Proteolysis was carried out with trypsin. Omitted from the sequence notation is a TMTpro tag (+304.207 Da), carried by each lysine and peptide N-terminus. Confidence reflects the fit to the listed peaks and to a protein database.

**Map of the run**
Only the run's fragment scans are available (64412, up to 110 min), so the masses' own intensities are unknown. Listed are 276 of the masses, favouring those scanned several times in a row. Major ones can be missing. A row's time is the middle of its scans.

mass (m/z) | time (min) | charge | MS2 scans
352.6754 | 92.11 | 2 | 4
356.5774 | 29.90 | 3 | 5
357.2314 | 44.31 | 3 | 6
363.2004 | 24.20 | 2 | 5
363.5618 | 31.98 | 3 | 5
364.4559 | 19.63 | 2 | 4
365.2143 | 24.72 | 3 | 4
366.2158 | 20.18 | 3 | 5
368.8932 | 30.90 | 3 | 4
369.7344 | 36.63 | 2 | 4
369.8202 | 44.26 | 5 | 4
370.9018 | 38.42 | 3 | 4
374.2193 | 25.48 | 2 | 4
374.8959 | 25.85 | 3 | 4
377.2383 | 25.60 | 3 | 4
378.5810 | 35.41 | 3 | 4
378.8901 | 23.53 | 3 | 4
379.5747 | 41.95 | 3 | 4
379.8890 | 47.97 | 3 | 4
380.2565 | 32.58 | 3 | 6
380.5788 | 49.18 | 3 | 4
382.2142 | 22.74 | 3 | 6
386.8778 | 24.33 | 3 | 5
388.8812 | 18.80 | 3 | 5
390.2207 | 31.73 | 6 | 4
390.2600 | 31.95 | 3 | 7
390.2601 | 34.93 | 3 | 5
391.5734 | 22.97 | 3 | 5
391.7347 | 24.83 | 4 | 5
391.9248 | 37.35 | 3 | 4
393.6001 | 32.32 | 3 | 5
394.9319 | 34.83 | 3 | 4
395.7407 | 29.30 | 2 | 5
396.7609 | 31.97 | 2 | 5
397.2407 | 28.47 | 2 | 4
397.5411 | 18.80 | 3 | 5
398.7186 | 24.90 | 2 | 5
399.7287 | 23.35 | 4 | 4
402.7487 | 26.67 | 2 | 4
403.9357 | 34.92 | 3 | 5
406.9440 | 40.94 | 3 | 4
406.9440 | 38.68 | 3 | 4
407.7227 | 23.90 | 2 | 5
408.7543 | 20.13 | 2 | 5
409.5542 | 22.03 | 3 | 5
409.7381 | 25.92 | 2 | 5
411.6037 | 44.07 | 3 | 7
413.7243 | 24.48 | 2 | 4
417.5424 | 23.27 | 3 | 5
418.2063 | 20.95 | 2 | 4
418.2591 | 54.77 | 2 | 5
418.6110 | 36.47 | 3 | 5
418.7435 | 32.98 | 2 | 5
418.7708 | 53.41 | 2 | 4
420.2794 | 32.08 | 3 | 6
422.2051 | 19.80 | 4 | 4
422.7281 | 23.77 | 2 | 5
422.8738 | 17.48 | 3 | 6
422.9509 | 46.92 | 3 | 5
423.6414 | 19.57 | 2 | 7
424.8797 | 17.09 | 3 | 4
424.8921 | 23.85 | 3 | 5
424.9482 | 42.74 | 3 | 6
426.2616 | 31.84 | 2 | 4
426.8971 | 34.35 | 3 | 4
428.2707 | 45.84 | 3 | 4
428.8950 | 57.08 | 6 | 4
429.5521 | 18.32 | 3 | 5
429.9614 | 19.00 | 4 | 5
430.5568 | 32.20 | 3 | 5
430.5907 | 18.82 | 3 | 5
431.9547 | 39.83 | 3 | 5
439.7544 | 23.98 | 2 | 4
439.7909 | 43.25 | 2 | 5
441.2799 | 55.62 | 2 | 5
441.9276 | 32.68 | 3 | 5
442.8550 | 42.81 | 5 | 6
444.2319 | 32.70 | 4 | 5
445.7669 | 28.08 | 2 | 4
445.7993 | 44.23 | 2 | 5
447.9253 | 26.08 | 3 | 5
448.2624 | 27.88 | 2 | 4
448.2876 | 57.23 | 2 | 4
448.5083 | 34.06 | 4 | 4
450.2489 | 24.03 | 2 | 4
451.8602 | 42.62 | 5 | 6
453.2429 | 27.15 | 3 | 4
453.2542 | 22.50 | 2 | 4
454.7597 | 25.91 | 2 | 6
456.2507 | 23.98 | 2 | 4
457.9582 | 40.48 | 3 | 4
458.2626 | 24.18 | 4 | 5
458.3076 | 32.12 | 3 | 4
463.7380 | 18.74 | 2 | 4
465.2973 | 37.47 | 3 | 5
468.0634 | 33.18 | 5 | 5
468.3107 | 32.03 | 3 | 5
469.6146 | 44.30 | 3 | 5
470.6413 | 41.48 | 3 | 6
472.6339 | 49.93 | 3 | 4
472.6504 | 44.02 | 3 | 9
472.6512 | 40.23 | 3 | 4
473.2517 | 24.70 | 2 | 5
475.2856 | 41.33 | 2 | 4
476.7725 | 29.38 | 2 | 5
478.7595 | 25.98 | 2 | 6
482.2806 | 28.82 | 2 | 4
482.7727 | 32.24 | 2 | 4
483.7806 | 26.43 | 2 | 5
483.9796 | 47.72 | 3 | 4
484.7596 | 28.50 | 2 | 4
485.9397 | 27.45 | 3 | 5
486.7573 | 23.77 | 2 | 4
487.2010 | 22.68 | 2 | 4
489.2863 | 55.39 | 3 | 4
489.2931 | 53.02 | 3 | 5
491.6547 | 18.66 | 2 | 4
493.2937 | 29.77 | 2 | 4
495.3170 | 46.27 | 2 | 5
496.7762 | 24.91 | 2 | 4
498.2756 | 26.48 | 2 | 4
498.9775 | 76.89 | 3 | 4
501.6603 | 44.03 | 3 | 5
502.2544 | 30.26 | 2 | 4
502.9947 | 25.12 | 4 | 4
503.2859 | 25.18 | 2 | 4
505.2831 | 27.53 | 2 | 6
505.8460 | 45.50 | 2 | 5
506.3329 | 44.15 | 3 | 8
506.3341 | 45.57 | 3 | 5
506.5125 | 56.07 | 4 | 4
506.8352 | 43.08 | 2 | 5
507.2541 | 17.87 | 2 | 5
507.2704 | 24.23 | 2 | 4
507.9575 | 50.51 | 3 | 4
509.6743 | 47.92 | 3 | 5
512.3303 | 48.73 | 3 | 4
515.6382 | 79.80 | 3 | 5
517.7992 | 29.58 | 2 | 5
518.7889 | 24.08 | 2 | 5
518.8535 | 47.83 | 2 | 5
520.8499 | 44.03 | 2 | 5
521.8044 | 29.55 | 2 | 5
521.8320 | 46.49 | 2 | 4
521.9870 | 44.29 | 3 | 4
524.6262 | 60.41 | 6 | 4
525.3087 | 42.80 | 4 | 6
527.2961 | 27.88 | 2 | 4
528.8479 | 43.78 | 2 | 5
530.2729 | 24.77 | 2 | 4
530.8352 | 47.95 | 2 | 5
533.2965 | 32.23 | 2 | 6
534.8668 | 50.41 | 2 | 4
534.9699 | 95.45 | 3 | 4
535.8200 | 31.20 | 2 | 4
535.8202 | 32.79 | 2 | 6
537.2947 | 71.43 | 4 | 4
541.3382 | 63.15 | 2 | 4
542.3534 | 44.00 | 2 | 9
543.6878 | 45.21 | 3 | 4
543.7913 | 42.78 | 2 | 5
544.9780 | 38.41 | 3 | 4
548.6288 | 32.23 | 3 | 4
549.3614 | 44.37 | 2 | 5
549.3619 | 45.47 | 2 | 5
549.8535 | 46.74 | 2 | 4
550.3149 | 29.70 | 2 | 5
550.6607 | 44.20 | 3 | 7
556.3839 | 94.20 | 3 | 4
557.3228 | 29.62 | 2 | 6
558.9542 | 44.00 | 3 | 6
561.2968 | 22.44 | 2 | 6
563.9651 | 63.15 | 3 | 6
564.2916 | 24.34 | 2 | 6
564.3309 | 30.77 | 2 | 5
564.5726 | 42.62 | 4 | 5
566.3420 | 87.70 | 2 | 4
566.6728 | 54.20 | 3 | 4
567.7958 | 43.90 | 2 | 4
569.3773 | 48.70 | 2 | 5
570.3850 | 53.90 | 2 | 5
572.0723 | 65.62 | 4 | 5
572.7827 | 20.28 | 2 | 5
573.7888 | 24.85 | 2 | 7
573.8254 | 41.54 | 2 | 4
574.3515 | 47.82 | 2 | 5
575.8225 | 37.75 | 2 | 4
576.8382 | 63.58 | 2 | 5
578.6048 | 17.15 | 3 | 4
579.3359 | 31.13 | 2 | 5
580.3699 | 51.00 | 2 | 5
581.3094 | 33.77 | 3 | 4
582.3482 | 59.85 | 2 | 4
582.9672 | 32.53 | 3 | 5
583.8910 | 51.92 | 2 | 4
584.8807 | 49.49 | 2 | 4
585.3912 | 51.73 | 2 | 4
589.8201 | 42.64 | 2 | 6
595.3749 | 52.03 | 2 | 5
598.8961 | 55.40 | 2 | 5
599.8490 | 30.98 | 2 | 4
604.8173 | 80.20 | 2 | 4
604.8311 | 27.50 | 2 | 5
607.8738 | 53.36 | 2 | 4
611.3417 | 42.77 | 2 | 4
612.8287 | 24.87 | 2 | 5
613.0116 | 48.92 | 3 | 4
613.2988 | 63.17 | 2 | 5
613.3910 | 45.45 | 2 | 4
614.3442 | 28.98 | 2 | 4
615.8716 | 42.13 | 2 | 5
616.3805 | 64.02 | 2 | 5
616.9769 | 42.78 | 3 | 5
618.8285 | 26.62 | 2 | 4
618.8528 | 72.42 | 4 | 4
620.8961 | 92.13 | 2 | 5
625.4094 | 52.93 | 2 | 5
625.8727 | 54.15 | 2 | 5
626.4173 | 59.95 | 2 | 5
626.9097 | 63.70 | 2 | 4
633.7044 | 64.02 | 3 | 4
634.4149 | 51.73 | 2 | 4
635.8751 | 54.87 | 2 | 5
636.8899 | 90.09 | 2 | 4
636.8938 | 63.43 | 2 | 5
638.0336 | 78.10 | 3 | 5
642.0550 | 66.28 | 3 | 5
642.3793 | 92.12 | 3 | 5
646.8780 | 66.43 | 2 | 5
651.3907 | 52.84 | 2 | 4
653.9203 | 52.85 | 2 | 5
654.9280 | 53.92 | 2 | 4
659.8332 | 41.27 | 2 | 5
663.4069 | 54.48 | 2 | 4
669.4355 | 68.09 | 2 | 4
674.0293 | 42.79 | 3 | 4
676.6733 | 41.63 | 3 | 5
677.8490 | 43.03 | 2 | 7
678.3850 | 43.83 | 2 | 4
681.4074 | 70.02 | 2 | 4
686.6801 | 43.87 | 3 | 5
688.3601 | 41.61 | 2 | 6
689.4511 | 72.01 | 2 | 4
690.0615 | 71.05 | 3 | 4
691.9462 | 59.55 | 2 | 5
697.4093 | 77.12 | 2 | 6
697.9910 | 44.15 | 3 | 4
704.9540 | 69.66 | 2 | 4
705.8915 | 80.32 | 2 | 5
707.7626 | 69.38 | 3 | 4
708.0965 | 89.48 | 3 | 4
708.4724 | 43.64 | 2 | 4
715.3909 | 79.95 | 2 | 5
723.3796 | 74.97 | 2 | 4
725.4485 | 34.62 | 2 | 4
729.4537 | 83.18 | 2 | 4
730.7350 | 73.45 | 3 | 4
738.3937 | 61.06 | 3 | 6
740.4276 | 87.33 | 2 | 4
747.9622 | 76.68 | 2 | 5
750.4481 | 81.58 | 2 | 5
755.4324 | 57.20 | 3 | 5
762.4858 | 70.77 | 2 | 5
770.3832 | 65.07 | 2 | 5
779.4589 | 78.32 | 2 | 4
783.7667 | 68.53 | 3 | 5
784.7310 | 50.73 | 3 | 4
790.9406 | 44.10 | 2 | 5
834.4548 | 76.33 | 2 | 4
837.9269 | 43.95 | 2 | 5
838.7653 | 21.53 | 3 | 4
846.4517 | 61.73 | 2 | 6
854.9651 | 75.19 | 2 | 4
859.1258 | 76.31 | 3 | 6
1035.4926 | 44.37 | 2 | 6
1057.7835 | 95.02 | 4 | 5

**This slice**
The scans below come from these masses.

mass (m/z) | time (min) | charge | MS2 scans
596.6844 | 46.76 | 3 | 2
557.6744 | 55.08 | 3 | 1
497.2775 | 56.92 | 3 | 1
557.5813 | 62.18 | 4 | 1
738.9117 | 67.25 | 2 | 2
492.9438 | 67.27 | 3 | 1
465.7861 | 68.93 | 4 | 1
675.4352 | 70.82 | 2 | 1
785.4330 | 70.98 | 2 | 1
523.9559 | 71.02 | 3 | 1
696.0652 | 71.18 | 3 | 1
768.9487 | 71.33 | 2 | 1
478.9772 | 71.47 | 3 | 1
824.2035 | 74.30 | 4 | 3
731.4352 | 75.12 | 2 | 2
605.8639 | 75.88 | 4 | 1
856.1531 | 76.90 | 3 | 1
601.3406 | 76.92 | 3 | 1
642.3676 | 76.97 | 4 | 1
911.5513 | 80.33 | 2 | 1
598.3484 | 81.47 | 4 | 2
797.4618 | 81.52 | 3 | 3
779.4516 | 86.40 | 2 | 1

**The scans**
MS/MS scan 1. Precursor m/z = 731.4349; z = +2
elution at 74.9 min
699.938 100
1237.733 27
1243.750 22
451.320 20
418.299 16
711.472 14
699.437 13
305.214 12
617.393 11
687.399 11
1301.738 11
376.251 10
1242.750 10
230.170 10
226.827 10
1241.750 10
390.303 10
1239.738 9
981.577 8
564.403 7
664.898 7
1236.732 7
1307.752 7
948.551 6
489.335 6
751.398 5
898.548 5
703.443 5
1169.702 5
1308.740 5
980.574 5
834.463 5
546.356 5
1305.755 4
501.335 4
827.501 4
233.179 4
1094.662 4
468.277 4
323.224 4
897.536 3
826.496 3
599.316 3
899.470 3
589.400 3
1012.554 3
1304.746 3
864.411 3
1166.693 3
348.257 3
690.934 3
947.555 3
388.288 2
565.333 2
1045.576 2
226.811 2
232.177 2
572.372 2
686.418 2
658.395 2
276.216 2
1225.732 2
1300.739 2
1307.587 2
Assigned peaks: 451.320 y1, 564.403 y2, 711.472 y3, 826.496 y4, 897.536 y5, 418.299 b1, 565.333 b2, 751.398 b4, 980.574 y6-CH4SO, 501.335 b2-CH4SO, 572.372 b3-CH4SO, 687.399 b4-CH4SO, 834.463 b5-CH4SO, 947.555 b6-CH4SO, 390.303 a1, 699.437 prec-CH4SO++, 305.214 intact tag
Suggested sequence: LM[Oxidation]ADFLK
Probability: 0.99
Other candidates: none in contention

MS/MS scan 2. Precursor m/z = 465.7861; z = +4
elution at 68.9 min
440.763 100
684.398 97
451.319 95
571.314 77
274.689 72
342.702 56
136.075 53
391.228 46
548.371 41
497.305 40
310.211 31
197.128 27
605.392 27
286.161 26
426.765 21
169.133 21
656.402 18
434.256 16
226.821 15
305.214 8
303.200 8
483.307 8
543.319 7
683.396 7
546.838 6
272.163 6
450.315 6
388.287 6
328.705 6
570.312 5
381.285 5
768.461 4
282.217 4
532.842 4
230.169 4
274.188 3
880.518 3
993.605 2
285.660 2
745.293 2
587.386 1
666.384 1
Assigned peaks: 451.319 y1, 548.371 y2, 274.689 y2++, 605.392 y3, 303.200 y3++, 768.461 y4, 434.256 b1, 571.314 b2, 286.161 b2++, 684.398 b3, 342.702 b3++, 391.228 b4++, 880.518 b5, 440.763 b5++, 993.605 b6, 497.305 b6++, 546.838 b7++, 666.384 b3-H2O, 543.319 a2, 656.402 a3, 169.133 int(PV-CO), 197.128 int(PV), 310.211 int(IPV), 136.075 Imm-Y, 305.214 intact tag
Suggested sequence: EHIPVLVYGPK
Probability: 0.99
Other candidates: none in contention

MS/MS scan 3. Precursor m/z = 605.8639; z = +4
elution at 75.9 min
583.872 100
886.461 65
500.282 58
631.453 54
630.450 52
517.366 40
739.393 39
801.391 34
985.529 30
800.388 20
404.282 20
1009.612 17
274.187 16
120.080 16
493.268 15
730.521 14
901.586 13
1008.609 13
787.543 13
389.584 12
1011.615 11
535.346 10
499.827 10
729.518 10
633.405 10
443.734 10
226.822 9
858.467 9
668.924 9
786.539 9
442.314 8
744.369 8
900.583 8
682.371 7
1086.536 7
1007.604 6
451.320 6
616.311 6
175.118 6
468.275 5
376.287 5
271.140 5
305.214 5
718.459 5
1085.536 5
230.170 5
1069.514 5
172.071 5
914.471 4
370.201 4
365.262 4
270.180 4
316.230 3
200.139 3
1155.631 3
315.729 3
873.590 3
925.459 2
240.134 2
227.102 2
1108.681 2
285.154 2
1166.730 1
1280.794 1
Assigned peaks: 451.320 y1, 442.314 y2++, 499.827 y3++, 535.346 y4++, 1166.730 y5, 583.872 y5++, 389.584 y5+++, 633.405 y6++, 668.924 y7++, 718.459 y8++, 468.275 b1, 682.371 b3, 739.393 b4, 886.461 b5, 985.529 b6, 1155.631 b8, 858.467 a5, 270.180 int(VVA), 120.080 Imm-F, 305.214 intact tag
Suggested sequence: YVDGFVVAVPADKK
Probability: 0.99
Other candidates: none in contention
Probable co-eluting peptide: VILVGNLGQDPEVR (3+), giving 175.118 y1, 274.187 y2, 500.282 y4, 517.366 b2, 630.450 b3, 729.518 b4, 786.539 b5, 800.388 y7, 900.583 b6

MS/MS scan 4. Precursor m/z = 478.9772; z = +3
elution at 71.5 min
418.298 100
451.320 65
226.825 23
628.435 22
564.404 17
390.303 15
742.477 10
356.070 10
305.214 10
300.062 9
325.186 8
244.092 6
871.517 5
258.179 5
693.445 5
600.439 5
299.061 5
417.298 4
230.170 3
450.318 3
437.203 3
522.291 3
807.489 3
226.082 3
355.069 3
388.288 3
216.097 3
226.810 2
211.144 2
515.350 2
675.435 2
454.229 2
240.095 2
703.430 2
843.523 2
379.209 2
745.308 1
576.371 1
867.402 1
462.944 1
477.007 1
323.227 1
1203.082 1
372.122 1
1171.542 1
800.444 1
Assigned peaks: 451.320 y1, 564.404 y2, 693.445 y3, 807.489 y4, 418.298 b1, 515.350 b2, 628.435 b3, 742.477 b4, 871.517 b5, 675.435 y3-H2O, 390.303 a1, 600.439 a3, 843.523 a5, 211.144 int(PL), 216.097 int(NE-CO), 226.082 int(NE-H2O), 244.092 int(NE), 325.186 int(PLN), 454.229 int(PLNE), 305.214 intact tag
Suggested sequence: IPLNEIK
Probability: 0.50
Other candidates: LPLNELK, probability 0.50
The I/L forms fit the peaks equally well.

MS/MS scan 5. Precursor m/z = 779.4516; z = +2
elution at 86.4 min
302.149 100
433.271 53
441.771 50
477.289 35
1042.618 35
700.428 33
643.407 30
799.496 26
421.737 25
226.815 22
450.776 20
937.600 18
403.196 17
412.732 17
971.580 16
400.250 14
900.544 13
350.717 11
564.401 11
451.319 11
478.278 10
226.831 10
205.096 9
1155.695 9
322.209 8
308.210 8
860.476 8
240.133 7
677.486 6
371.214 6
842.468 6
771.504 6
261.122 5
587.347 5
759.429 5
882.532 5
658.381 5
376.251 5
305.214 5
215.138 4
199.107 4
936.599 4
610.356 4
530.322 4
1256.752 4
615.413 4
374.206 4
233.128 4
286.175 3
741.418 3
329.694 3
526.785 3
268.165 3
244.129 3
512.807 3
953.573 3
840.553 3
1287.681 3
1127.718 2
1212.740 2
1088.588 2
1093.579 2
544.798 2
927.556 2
Assigned peaks: 205.096 y1, 302.149 y2, 403.196 y3, 433.271 b1, 530.322 b2, 643.407 b3, 700.428 b4, 799.496 b5, 900.544 b6, 971.580 b7, 1042.618 b8, 1155.695 b9, 1256.752 b10, 882.532 b6-H2O, 953.573 b7-H2O, 615.413 a3, 771.504 a5, 199.107 int(TP), 215.138 int(IT), 244.129 int(TAA), 268.165 int(PIG), 286.175 int(AIT), 305.214 intact tag
Suggested sequence: QPIGVTAAITPW
Probability: 0.99
Other candidates: none in contention

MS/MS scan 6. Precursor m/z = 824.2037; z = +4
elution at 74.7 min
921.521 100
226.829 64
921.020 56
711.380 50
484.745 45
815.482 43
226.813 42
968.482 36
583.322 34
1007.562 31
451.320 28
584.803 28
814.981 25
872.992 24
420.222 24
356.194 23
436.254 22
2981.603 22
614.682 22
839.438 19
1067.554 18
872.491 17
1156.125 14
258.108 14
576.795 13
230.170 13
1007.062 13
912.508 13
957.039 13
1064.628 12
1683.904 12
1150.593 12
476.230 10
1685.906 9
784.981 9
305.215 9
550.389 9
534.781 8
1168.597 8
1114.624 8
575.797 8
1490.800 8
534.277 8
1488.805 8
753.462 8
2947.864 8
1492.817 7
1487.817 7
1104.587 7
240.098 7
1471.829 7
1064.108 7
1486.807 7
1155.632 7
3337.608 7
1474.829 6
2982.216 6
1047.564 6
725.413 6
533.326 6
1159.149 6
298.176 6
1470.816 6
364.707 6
Assigned peaks: 451.320 y1, 550.389 y2, 814.981 y12++, 872.491 y13++, 921.020 y14++, 1007.062 y16++, 436.254 b1, 583.322 b2, 711.380 b3, 839.438 b4, 968.482 b5, 1067.554 b6, 1168.597 b7, 912.508 y14-NH3++, 1150.593 b7-H2O, 305.215 intact tag, 815.482 y12++ isotope, 872.992 y13++ isotope, 921.521 y14++ isotope
Suggested sequence: MFQQEVTITAPN[Deamidated]GLHTRPAAQFVK
Probability: 0.90
Other candidates: none in contention

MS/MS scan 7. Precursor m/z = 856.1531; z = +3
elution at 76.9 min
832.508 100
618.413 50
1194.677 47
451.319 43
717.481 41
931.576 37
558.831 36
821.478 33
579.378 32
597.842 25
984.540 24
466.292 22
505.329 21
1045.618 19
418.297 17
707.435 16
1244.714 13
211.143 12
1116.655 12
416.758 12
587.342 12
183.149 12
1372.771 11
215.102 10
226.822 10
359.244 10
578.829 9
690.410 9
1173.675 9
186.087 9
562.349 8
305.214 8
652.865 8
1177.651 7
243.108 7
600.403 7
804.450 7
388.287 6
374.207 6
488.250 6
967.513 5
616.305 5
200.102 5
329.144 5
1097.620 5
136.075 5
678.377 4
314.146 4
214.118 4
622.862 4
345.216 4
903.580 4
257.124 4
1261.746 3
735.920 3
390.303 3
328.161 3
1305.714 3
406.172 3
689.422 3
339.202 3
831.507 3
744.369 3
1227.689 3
Assigned peaks: 451.319 y1, 579.378 y2, 707.435 y3, 821.478 y4, 984.540 y5, 1097.620 y6, 1194.677 y7, 597.842 y7++, 418.297 b1, 505.329 b2, 618.413 b3, 717.481 b4, 832.508 b5, 931.576 b6, 1045.618 b7, 1116.655 b8, 1173.675 b9, 1244.714 b10, 1372.771 b11, 562.349 y2-NH3, 689.422 y3-H2O, 690.410 y3-NH3, 804.450 y4-NH3, 967.513 y5-NH3, 1177.651 y7-NH3, 1305.714 y8-NH3, 600.403 b3-H2O, 1227.689 b10-NH3, 390.303 a1, 903.580 a6, 183.149 int(PL-CO), 186.087 int(NA), 200.102 int(AQ), 211.143 int(PL), 214.118 int(VN), 215.102 int(VD), 243.108 int(NQ), 257.124 int(QQ), 314.146 int(NAGA), 328.161 int(AGAQ), 329.144 int(DVN), 339.202 int(QPL), 374.207 int(PLY), 406.172 int(YNQ), 488.250 int(PLYN), 616.305 int(PLYNQ), 744.369 int(PLYNQQ), 136.075 Imm-Y, 305.214 intact tag
Suggested sequence: LSIVDVNAGAQPLYNQQK
Probability: 0.99
Other candidates: none in contention

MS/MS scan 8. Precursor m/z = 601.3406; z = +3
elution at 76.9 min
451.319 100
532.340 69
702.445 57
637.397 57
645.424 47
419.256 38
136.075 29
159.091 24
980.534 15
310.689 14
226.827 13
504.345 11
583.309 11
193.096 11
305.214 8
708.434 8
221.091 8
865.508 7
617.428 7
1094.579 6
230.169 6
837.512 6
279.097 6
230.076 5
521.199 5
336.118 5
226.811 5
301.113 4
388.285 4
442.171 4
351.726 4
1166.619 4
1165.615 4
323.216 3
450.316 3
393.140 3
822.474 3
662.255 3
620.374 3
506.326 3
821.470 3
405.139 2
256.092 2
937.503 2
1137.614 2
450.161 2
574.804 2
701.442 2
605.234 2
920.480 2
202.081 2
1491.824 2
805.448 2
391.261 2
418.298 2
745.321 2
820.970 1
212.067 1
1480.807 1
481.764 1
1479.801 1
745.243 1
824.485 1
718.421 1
Assigned peaks: 451.319 y1, 637.397 y2, 708.434 y3, 822.474 y4, 937.503 y5, 419.256 b1, 532.340 b2, 645.424 b3, 702.445 b4, 865.508 b5, 980.534 b6, 1094.579 b7, 1165.615 b8, 620.374 y2-NH3, 310.689 y2-NH3++, 805.448 y4-NH3, 920.480 y5-NH3, 391.261 a1, 504.345 a2, 617.428 a3, 837.512 a5, 1137.614 a8, 193.096 int(GY-CO), 202.081 int(DN-CO), 221.091 int(GY), 230.076 int(DN), 279.097 int(YD), 301.113 int(DNA), 336.118 int(GYD), 393.140 int(YDN), 450.161 int(GYDN), 136.075 Imm-Y, 159.091 Imm-W, 305.214 intact tag, 1166.619 b8 isotope
Suggested sequence: NLLGYDNAWK
Probability: 0.99
Other candidates: none in contention

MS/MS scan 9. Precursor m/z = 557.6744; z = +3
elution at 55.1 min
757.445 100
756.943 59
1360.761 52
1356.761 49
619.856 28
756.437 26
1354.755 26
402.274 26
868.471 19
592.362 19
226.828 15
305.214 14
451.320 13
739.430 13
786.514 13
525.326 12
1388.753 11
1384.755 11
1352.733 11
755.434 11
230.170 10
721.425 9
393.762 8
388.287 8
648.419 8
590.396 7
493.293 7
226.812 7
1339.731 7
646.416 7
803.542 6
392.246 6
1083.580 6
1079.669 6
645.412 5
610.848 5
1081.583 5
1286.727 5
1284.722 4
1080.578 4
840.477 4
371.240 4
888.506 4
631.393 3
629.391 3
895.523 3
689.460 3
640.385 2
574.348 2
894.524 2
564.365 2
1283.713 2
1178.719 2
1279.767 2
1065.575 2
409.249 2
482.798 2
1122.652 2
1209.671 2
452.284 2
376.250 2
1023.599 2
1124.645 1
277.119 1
Assigned peaks: 451.320 y1, 803.542 y4, 402.274 y4++, 1178.719 y7, 1279.767 y8, 640.385 y8++, 392.246 b1, 493.293 b2, 592.362 b3, 739.430 b4, 868.471 b5, 610.848 b8++, 590.396 y2-NH3, 689.460 y3-NH3, 786.514 y4-NH3, 393.762 y4-NH3++, 574.348 b3-H2O, 721.425 b4-H2O, 564.365 a3, 840.477 a5, 305.214 intact tag
Suggested sequence: STVFEPVRK
Probability: 0.99
Other candidates: none in contention

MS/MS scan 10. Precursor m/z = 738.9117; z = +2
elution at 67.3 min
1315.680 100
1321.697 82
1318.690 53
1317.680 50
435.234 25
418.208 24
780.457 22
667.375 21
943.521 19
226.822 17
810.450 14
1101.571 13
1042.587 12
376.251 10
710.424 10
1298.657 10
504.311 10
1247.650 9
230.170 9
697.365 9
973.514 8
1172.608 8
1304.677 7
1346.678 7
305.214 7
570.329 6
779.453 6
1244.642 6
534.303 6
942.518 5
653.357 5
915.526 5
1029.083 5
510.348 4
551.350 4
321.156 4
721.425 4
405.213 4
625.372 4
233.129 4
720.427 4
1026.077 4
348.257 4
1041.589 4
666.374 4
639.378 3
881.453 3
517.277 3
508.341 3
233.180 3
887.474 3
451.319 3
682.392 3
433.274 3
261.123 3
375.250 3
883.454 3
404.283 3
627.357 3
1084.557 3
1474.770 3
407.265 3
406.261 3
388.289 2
Assigned peaks: 435.234 y3, 534.303 y4, 697.365 y5, 810.450 y6, 973.514 y7, 1101.571 y8, 376.251 b1, 504.311 b2, 667.375 b3, 780.457 b4, 943.521 b5, 1042.587 b6, 321.156 y2-NH3, 418.208 y3-NH3, 517.277 y4-NH3, 348.257 a1, 639.378 a3, 915.526 a5, 405.213 int(QYL), 305.214 intact tag
Suggested sequence: AQYLYVPYR
Probability: 0.99
Other candidates: none in contention

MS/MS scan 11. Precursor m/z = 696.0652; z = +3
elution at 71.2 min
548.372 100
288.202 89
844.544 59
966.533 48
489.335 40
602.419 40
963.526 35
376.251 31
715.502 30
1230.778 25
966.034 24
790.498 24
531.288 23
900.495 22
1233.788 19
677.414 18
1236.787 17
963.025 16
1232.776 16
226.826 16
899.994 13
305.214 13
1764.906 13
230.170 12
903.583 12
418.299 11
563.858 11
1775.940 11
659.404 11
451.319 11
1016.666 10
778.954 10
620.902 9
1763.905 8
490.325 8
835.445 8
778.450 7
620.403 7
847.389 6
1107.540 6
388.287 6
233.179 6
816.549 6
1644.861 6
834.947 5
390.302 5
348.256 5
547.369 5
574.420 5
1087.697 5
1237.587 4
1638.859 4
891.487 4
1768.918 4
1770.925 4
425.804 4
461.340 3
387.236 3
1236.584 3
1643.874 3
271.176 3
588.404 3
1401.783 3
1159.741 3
Assigned peaks: 288.202 y2, 531.288 y4, 847.389 y7, 1107.540 y9, 1236.584 y10, 834.947 y11++, 418.299 b1, 425.804 b2++, 490.325 b3++, 563.858 b4++, 620.403 b5++, 778.450 b8++, 899.994 b10++, 271.176 y2-NH3, 891.487 b10-NH3++, 390.302 a1, 305.214 intact tag, 620.902 b5++ isotope, 778.954 b8++ isotope, 835.445 y11++ isotope, 900.495 b10++ isotope, 1237.587 y10 isotope
Suggested sequence: IKEFLSNDQDIR
Probability: 0.99
Other candidates: none in contention
Probable co-eluting peptide: ALILEPK (2+), giving 451.319 y1, 489.335 b2, 548.372 y2, 602.419 b3, 677.414 y3, 715.502 b4, 790.498 y4, 844.544 b5, 903.583 y5, 1016.666 y6

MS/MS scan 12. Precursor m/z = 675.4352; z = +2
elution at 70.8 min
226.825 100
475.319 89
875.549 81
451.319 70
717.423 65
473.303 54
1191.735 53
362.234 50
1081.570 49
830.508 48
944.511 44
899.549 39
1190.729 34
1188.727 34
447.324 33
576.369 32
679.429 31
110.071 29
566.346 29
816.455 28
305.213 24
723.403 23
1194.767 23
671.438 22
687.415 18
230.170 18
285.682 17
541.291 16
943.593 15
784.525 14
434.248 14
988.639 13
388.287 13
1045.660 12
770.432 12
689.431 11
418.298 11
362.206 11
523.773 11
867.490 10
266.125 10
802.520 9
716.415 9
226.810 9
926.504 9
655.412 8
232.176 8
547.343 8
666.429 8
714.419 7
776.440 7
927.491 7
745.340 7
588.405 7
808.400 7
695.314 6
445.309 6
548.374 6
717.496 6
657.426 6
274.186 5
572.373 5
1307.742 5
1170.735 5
Assigned peaks: 451.319 y1, 566.346 y2, 679.429 y3, 875.549 y5, 988.639 y6, 362.234 b1, 475.319 b2, 572.373 b3, 671.438 b4, 784.525 b5, 899.549 b6, 447.324 a2, 666.429 prec-H2O++, 305.213 intact tag
Suggested sequence: GLPVLDK
Probability: 0.99
Other candidates: none in contention

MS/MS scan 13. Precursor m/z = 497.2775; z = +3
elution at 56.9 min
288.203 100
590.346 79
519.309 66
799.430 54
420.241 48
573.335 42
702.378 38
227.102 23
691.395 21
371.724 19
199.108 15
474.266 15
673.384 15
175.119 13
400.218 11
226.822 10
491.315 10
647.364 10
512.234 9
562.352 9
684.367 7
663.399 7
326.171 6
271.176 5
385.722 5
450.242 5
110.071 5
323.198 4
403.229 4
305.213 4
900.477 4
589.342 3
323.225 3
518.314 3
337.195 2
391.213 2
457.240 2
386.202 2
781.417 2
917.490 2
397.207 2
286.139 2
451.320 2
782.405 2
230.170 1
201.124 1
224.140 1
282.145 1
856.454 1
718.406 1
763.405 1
Assigned peaks: 175.119 y1, 288.203 y2, 403.229 y3, 474.266 y4, 573.335 y5, 702.378 y6, 799.430 y7, 400.218 y7++, 900.477 y8, 420.241 b1, 519.309 b2, 590.346 b3, 691.395 b4, 917.490 b6, 271.176 y2-NH3, 386.202 y3-NH3, 457.240 y4-NH3, 684.367 y6-H2O, 781.417 y7-H2O, 782.405 y7-NH3, 391.213 y7-H2O++, 673.384 b4-H2O, 491.315 a2, 562.352 a3, 663.399 a4, 199.108 int(TP), 227.102 int(PE), 286.139 int(VAD), 326.171 int(PEV), 397.207 int(PEVA), 512.234 int(PEVAD), 305.213 intact tag
Suggested sequence: DVATPEVADIR
Probability: 0.99
Other candidates: none in contention

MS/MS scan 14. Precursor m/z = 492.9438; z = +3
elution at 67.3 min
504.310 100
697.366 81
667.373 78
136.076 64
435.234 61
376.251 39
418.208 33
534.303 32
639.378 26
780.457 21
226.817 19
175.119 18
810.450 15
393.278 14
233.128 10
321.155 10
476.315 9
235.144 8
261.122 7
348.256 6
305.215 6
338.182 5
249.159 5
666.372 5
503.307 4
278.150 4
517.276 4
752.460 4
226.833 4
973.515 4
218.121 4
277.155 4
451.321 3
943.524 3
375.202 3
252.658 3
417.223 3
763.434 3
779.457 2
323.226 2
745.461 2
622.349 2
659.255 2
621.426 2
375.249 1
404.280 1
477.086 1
The same neutral mass as scan 10, at another charge and at about the same time. The peaks in common include that scan's b3, b4, b5, y3, y4, y5, y6 and y7.
Assigned peaks: 175.119 y1, 338.182 y2, 435.234 y3, 218.121 y3++, 534.303 y4, 697.366 y5, 810.450 y6, 973.515 y7, 376.251 b1, 504.310 b2, 667.373 b3, 780.457 b4, 943.524 b5, 321.155 y2-NH3, 417.223 y3-H2O, 418.208 y3-NH3, 517.276 y4-NH3, 763.434 b4-NH3, 348.256 a1, 476.315 a2, 639.378 a3, 752.460 a4, 233.128 int(PY-CO), 249.159 int(YL-CO), 261.122 int(PY), 277.155 int(YL), 136.076 Imm-Y, 305.215 intact tag
Suggested sequence: AQYLYVPYR
Probability: 0.99
Other candidates: none in contention

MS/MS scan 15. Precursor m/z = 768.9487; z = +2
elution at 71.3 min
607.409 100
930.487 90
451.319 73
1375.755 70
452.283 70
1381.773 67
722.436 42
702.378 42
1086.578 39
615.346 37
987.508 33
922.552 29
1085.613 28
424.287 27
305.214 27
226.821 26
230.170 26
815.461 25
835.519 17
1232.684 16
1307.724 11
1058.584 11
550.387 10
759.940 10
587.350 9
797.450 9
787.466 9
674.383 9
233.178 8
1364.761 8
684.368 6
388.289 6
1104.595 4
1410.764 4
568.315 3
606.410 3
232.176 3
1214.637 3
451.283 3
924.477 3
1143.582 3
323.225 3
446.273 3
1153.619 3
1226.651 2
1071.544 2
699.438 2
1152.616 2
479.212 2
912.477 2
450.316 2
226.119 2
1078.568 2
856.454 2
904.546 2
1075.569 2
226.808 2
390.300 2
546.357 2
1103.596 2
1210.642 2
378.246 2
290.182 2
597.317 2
Assigned peaks: 451.319 y1, 550.387 y2, 607.409 y3, 722.436 y4, 835.519 y5, 922.552 y6, 1085.613 y7, 452.283 b1, 615.346 b2, 702.378 b3, 815.461 b4, 930.487 b5, 987.508 b6, 1086.578 b7, 904.546 y6-H2O, 684.368 b3-H2O, 797.450 b4-H2O, 912.477 b5-H2O, 424.287 a1, 587.350 a2, 674.383 a3, 787.466 a4, 1058.584 a7, 759.940 prec-H2O++, 479.212 int(YSID), 305.214 intact tag
Suggested sequence: FYSIDGVK
Probability: 0.99
Other candidates: none in contention

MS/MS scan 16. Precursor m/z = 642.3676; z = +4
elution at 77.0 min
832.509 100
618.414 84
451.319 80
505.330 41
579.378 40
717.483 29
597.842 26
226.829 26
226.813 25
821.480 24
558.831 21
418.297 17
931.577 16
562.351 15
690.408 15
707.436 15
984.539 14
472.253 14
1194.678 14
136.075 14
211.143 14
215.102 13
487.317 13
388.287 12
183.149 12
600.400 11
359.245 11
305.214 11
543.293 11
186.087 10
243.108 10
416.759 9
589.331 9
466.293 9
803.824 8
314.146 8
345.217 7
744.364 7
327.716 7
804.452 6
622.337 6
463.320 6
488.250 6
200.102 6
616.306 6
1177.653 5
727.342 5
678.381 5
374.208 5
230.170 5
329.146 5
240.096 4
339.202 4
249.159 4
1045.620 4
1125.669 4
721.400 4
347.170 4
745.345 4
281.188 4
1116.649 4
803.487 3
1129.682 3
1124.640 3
The same neutral mass as scan 7, at another charge and at about the same time. Shared peaks include scan 7's b8, y1, y2, y3, y4, y5, y7 and y7++.
Assigned peaks: 451.319 y1, 579.378 y2, 707.436 y3, 821.480 y4, 984.539 y5, 1194.678 y7, 597.842 y7++, 418.297 b1, 505.330 b2, 618.414 b3, 717.483 b4, 832.509 b5, 931.577 b6, 1045.620 b7, 1116.649 b8, 562.351 y2-NH3, 690.408 y3-NH3, 804.452 y4-NH3, 1177.653 y7-NH3, 589.331 y7-NH3++, 487.317 b2-H2O, 600.400 b3-H2O, 183.149 int(PL-CO), 186.087 int(NA), 200.102 int(AQ), 211.143 int(PL), 215.102 int(VD), 243.108 int(NQ), 314.146 int(NAGA), 329.146 int(DVN), 339.202 int(QPL), 374.208 int(PLY), 488.250 int(PLYN), 616.306 int(PLYNQ), 744.364 int(PLYNQQ), 136.075 Imm-Y, 305.214 intact tag
Suggested sequence: LSIVDVNAGAQPLYNQQK
Probability: 0.99
Other candidates: none in contention

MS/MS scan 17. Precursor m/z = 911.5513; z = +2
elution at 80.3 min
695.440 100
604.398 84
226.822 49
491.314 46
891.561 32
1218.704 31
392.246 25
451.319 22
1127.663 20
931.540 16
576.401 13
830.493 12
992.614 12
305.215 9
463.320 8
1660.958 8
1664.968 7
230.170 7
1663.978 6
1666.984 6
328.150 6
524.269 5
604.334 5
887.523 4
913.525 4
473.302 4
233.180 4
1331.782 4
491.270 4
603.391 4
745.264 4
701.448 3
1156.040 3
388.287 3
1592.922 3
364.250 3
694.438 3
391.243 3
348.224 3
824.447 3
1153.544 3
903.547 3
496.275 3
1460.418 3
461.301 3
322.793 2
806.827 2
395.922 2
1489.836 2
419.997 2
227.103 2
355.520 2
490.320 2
Assigned peaks: 451.319 y1, 695.440 y3, 891.561 y5, 992.614 y6, 1218.704 y8, 1331.782 y9, 392.246 b1, 491.314 b2, 604.398 b3, 701.448 b4, 830.493 b5, 931.540 b6, 1127.663 b8, 473.302 b2-H2O, 913.525 b6-H2O, 364.250 a1, 463.320 a2, 576.401 a3, 903.547 a6, 227.103 int(PE), 328.150 int(PET), 524.269 int(PETPV), 305.215 intact tag
Suggested sequence: SVLPETPVPFK
Probability: 0.99
Other candidates: none in contention

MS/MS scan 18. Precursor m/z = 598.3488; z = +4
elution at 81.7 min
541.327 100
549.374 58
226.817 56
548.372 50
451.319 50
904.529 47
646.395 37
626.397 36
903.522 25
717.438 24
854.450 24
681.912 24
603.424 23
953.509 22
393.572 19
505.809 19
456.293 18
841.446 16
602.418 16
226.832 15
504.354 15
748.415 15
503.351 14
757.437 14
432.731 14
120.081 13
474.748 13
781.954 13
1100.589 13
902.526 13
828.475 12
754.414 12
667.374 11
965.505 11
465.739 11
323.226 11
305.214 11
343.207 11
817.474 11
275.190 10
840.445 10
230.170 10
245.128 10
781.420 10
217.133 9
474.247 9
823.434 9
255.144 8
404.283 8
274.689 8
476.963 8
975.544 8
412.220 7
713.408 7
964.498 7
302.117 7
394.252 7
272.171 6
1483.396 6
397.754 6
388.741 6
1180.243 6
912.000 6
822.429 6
Assigned peaks: 272.171 y2, 343.207 y3, 456.293 y4, 626.397 y6, 757.437 y7, 828.475 y8, 505.809 b4++, 541.327 b5++, 646.395 b7++, 681.912 b8++, 717.438 b9++, 781.954 b10++, 817.474 b11++, 255.144 y2-NH3, 305.214 intact tag
Suggested sequence: SADKAPLAAEAMGIIAPR
Probability: 0.99
Other candidates: none in contention

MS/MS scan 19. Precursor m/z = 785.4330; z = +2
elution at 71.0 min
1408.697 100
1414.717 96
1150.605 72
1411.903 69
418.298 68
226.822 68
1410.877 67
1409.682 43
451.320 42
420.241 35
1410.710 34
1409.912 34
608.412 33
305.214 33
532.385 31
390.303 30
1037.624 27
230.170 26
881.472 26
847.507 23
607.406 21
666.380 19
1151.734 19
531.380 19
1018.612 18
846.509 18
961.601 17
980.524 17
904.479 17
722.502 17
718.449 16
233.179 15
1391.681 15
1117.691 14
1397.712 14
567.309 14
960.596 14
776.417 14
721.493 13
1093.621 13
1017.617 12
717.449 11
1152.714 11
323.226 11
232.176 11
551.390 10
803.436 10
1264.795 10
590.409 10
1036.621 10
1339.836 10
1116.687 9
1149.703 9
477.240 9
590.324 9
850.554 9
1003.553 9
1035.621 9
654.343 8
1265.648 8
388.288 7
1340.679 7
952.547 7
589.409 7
Assigned peaks: 477.240 y4, 590.324 y5, 803.436 y7, 904.479 y8, 1003.553 y9, 420.241 b1, 567.309 b2, 666.380 b3, 881.472 b5, 1093.621 b7, 776.417 prec-H2O++, 305.214 intact tag
Suggested sequence: DFVTNVLSSQR
Probability: 0.99
Other candidates: none in contention

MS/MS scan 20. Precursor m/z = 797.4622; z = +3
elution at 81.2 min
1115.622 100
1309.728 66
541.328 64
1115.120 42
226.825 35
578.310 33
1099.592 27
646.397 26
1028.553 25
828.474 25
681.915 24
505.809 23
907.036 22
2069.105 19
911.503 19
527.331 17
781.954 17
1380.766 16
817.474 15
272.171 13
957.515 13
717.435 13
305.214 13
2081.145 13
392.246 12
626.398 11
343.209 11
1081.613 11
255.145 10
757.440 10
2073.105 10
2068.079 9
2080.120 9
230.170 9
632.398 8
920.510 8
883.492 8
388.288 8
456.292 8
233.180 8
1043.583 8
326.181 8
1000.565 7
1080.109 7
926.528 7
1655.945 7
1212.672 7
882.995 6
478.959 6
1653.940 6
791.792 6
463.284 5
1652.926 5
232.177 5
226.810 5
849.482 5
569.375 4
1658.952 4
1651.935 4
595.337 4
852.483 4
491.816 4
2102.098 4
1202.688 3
The same neutral mass as scan 18, at another charge and at about the same time. Shared peaks include scan 18's b10++, b11++, y2, y3, y4, y6, y7 and y8.
Assigned peaks: 272.171 y2, 343.209 y3, 456.292 y4, 569.375 y5, 626.398 y6, 757.440 y7, 828.474 y8, 957.515 y9, 1028.553 y10, 1099.592 y11, 1212.672 y12, 1309.728 y13, 1380.766 y14, 907.036 y15++, 392.246 b1, 463.284 b2, 578.310 b3, 505.809 b4++, 541.328 b5++, 646.397 b7++, 681.915 b8++, 717.435 b9++, 781.954 b10++, 817.474 b11++, 882.995 b12++, 911.503 b13++, 255.145 y2-NH3, 326.181 y3-NH3, 791.792 prec-NH3+++, 305.214 intact tag, 883.492 b12++ isotope
Suggested sequence: SADKAPLAAEAMGIIAPR
Probability: 0.99
Other candidates: none in contention

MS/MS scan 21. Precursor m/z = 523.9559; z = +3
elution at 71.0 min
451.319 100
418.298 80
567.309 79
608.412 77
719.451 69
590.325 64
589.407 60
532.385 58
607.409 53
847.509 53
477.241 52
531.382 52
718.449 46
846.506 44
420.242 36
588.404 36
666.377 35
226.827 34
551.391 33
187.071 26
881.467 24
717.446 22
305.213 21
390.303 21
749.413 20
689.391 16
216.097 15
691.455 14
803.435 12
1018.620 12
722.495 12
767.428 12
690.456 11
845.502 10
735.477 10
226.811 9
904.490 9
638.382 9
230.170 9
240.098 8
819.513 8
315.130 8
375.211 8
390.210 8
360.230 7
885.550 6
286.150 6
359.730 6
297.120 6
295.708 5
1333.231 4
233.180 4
Same neutral mass as scan 19, at another charge and at about the same time. Shared peaks include scan 19's b1, b2, b3, b5, y4, y5, y7 and y8.
Assigned peaks: 390.210 y3, 477.241 y4, 590.325 y5, 689.391 y6, 803.435 y7, 904.490 y8, 420.242 b1, 567.309 b2, 666.377 b3, 767.428 b4, 881.467 b5, 286.150 y2-NH3, 749.413 b4-H2O, 638.382 a3, 305.213 intact tag
Suggested sequence: DFVTNVLSSQR
Probability: 0.99
Other candidates: none in contention

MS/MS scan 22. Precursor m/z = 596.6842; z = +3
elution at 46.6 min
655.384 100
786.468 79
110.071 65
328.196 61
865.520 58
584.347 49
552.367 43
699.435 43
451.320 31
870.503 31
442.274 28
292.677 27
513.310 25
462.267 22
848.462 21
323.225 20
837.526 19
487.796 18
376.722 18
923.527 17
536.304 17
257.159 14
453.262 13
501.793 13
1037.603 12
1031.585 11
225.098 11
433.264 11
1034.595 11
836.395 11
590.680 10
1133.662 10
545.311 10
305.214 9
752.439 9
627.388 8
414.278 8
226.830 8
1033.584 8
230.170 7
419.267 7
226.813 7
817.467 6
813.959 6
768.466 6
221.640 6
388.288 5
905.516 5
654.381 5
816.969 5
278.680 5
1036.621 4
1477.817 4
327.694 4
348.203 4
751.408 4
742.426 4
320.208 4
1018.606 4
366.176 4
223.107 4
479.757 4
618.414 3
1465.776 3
Assigned peaks: 451.320 y1, 552.367 y2, 699.435 y3, 786.468 y4, 923.527 y5, 462.267 y5++, 1133.662 y7, 442.274 b1, 221.640 b1++, 513.310 b2, 257.159 b2++, 584.347 b3, 292.677 b3++, 655.384 b4, 328.196 b4++, 752.439 b5, 376.722 b5++, 865.520 b6, 433.264 b6++, 501.793 b7++, 545.311 b8++, 905.516 y5-H2O, 453.262 y5-H2O++, 1018.606 y6-H2O, 536.304 b8-H2O++, 414.278 a1, 627.388 a4, 837.526 a6, 590.680 prec-H2O+++, 225.098 int(HS), 348.203 int(PLH), 110.071 Imm-H, 305.214 intact tag
Suggested sequence: HAAAPLHSFTK
Probability: 0.99
Other candidates: none in contention

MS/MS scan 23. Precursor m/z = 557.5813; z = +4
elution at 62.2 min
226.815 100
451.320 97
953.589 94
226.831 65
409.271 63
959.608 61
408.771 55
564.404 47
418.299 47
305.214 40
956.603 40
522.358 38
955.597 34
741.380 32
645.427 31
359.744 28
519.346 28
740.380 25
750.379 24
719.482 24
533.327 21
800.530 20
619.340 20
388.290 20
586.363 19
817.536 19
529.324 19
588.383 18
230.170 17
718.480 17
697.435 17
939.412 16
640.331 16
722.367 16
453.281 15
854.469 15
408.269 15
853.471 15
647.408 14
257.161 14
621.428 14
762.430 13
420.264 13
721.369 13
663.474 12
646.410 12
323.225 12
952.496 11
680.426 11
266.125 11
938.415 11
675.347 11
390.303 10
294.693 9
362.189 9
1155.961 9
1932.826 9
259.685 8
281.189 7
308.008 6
Assigned peaks: 451.320 y1, 564.404 y2, 663.474 y3, 800.530 y4, 533.327 y6++, 646.410 y8++, 418.299 b1, 519.346 b2, 647.408 b3, 762.430 b4, 390.303 a1, 305.214 intact tag
Suggested sequence: LTQDSSLLHQHVLK
Probability: 0.99
Other candidates: none in contention

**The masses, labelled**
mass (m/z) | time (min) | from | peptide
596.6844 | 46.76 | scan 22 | HAAAPLHSFTK
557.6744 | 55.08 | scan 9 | STVFEPVRK
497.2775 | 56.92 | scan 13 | DVATPEVADIR
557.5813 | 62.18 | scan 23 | LTQDSSLLHQHVLK
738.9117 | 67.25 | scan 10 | AQYLYVPYR
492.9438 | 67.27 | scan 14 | AQYLYVPYR
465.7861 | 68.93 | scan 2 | EHIPVLVYGPK
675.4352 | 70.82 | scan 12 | GLPVLDK
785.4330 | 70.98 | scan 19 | DFVTNVLSSQR
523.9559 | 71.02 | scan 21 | DFVTNVLSSQR
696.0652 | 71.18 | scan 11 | IKEFLSNDQDIR
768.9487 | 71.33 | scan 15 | FYSIDGVK
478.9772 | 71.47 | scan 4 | IPLNEIK (I or L uncertain)
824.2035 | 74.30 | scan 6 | MFQQEVTITAPN[Deamidated]GLHTRPAAQFVK
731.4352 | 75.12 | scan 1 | LM[Oxidation]ADFLK
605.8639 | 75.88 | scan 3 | YVDGFVVAVPADKK
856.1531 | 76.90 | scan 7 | LSIVDVNAGAQPLYNQQK
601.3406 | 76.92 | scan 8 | NLLGYDNAWK
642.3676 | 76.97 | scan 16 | LSIVDVNAGAQPLYNQQK
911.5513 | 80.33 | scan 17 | SVLPETPVPFK
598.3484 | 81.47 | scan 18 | SADKAPLAAEAMGIIAPR
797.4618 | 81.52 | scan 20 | SADKAPLAAEAMGIIAPR
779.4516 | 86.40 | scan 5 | QPIGVTAAITPW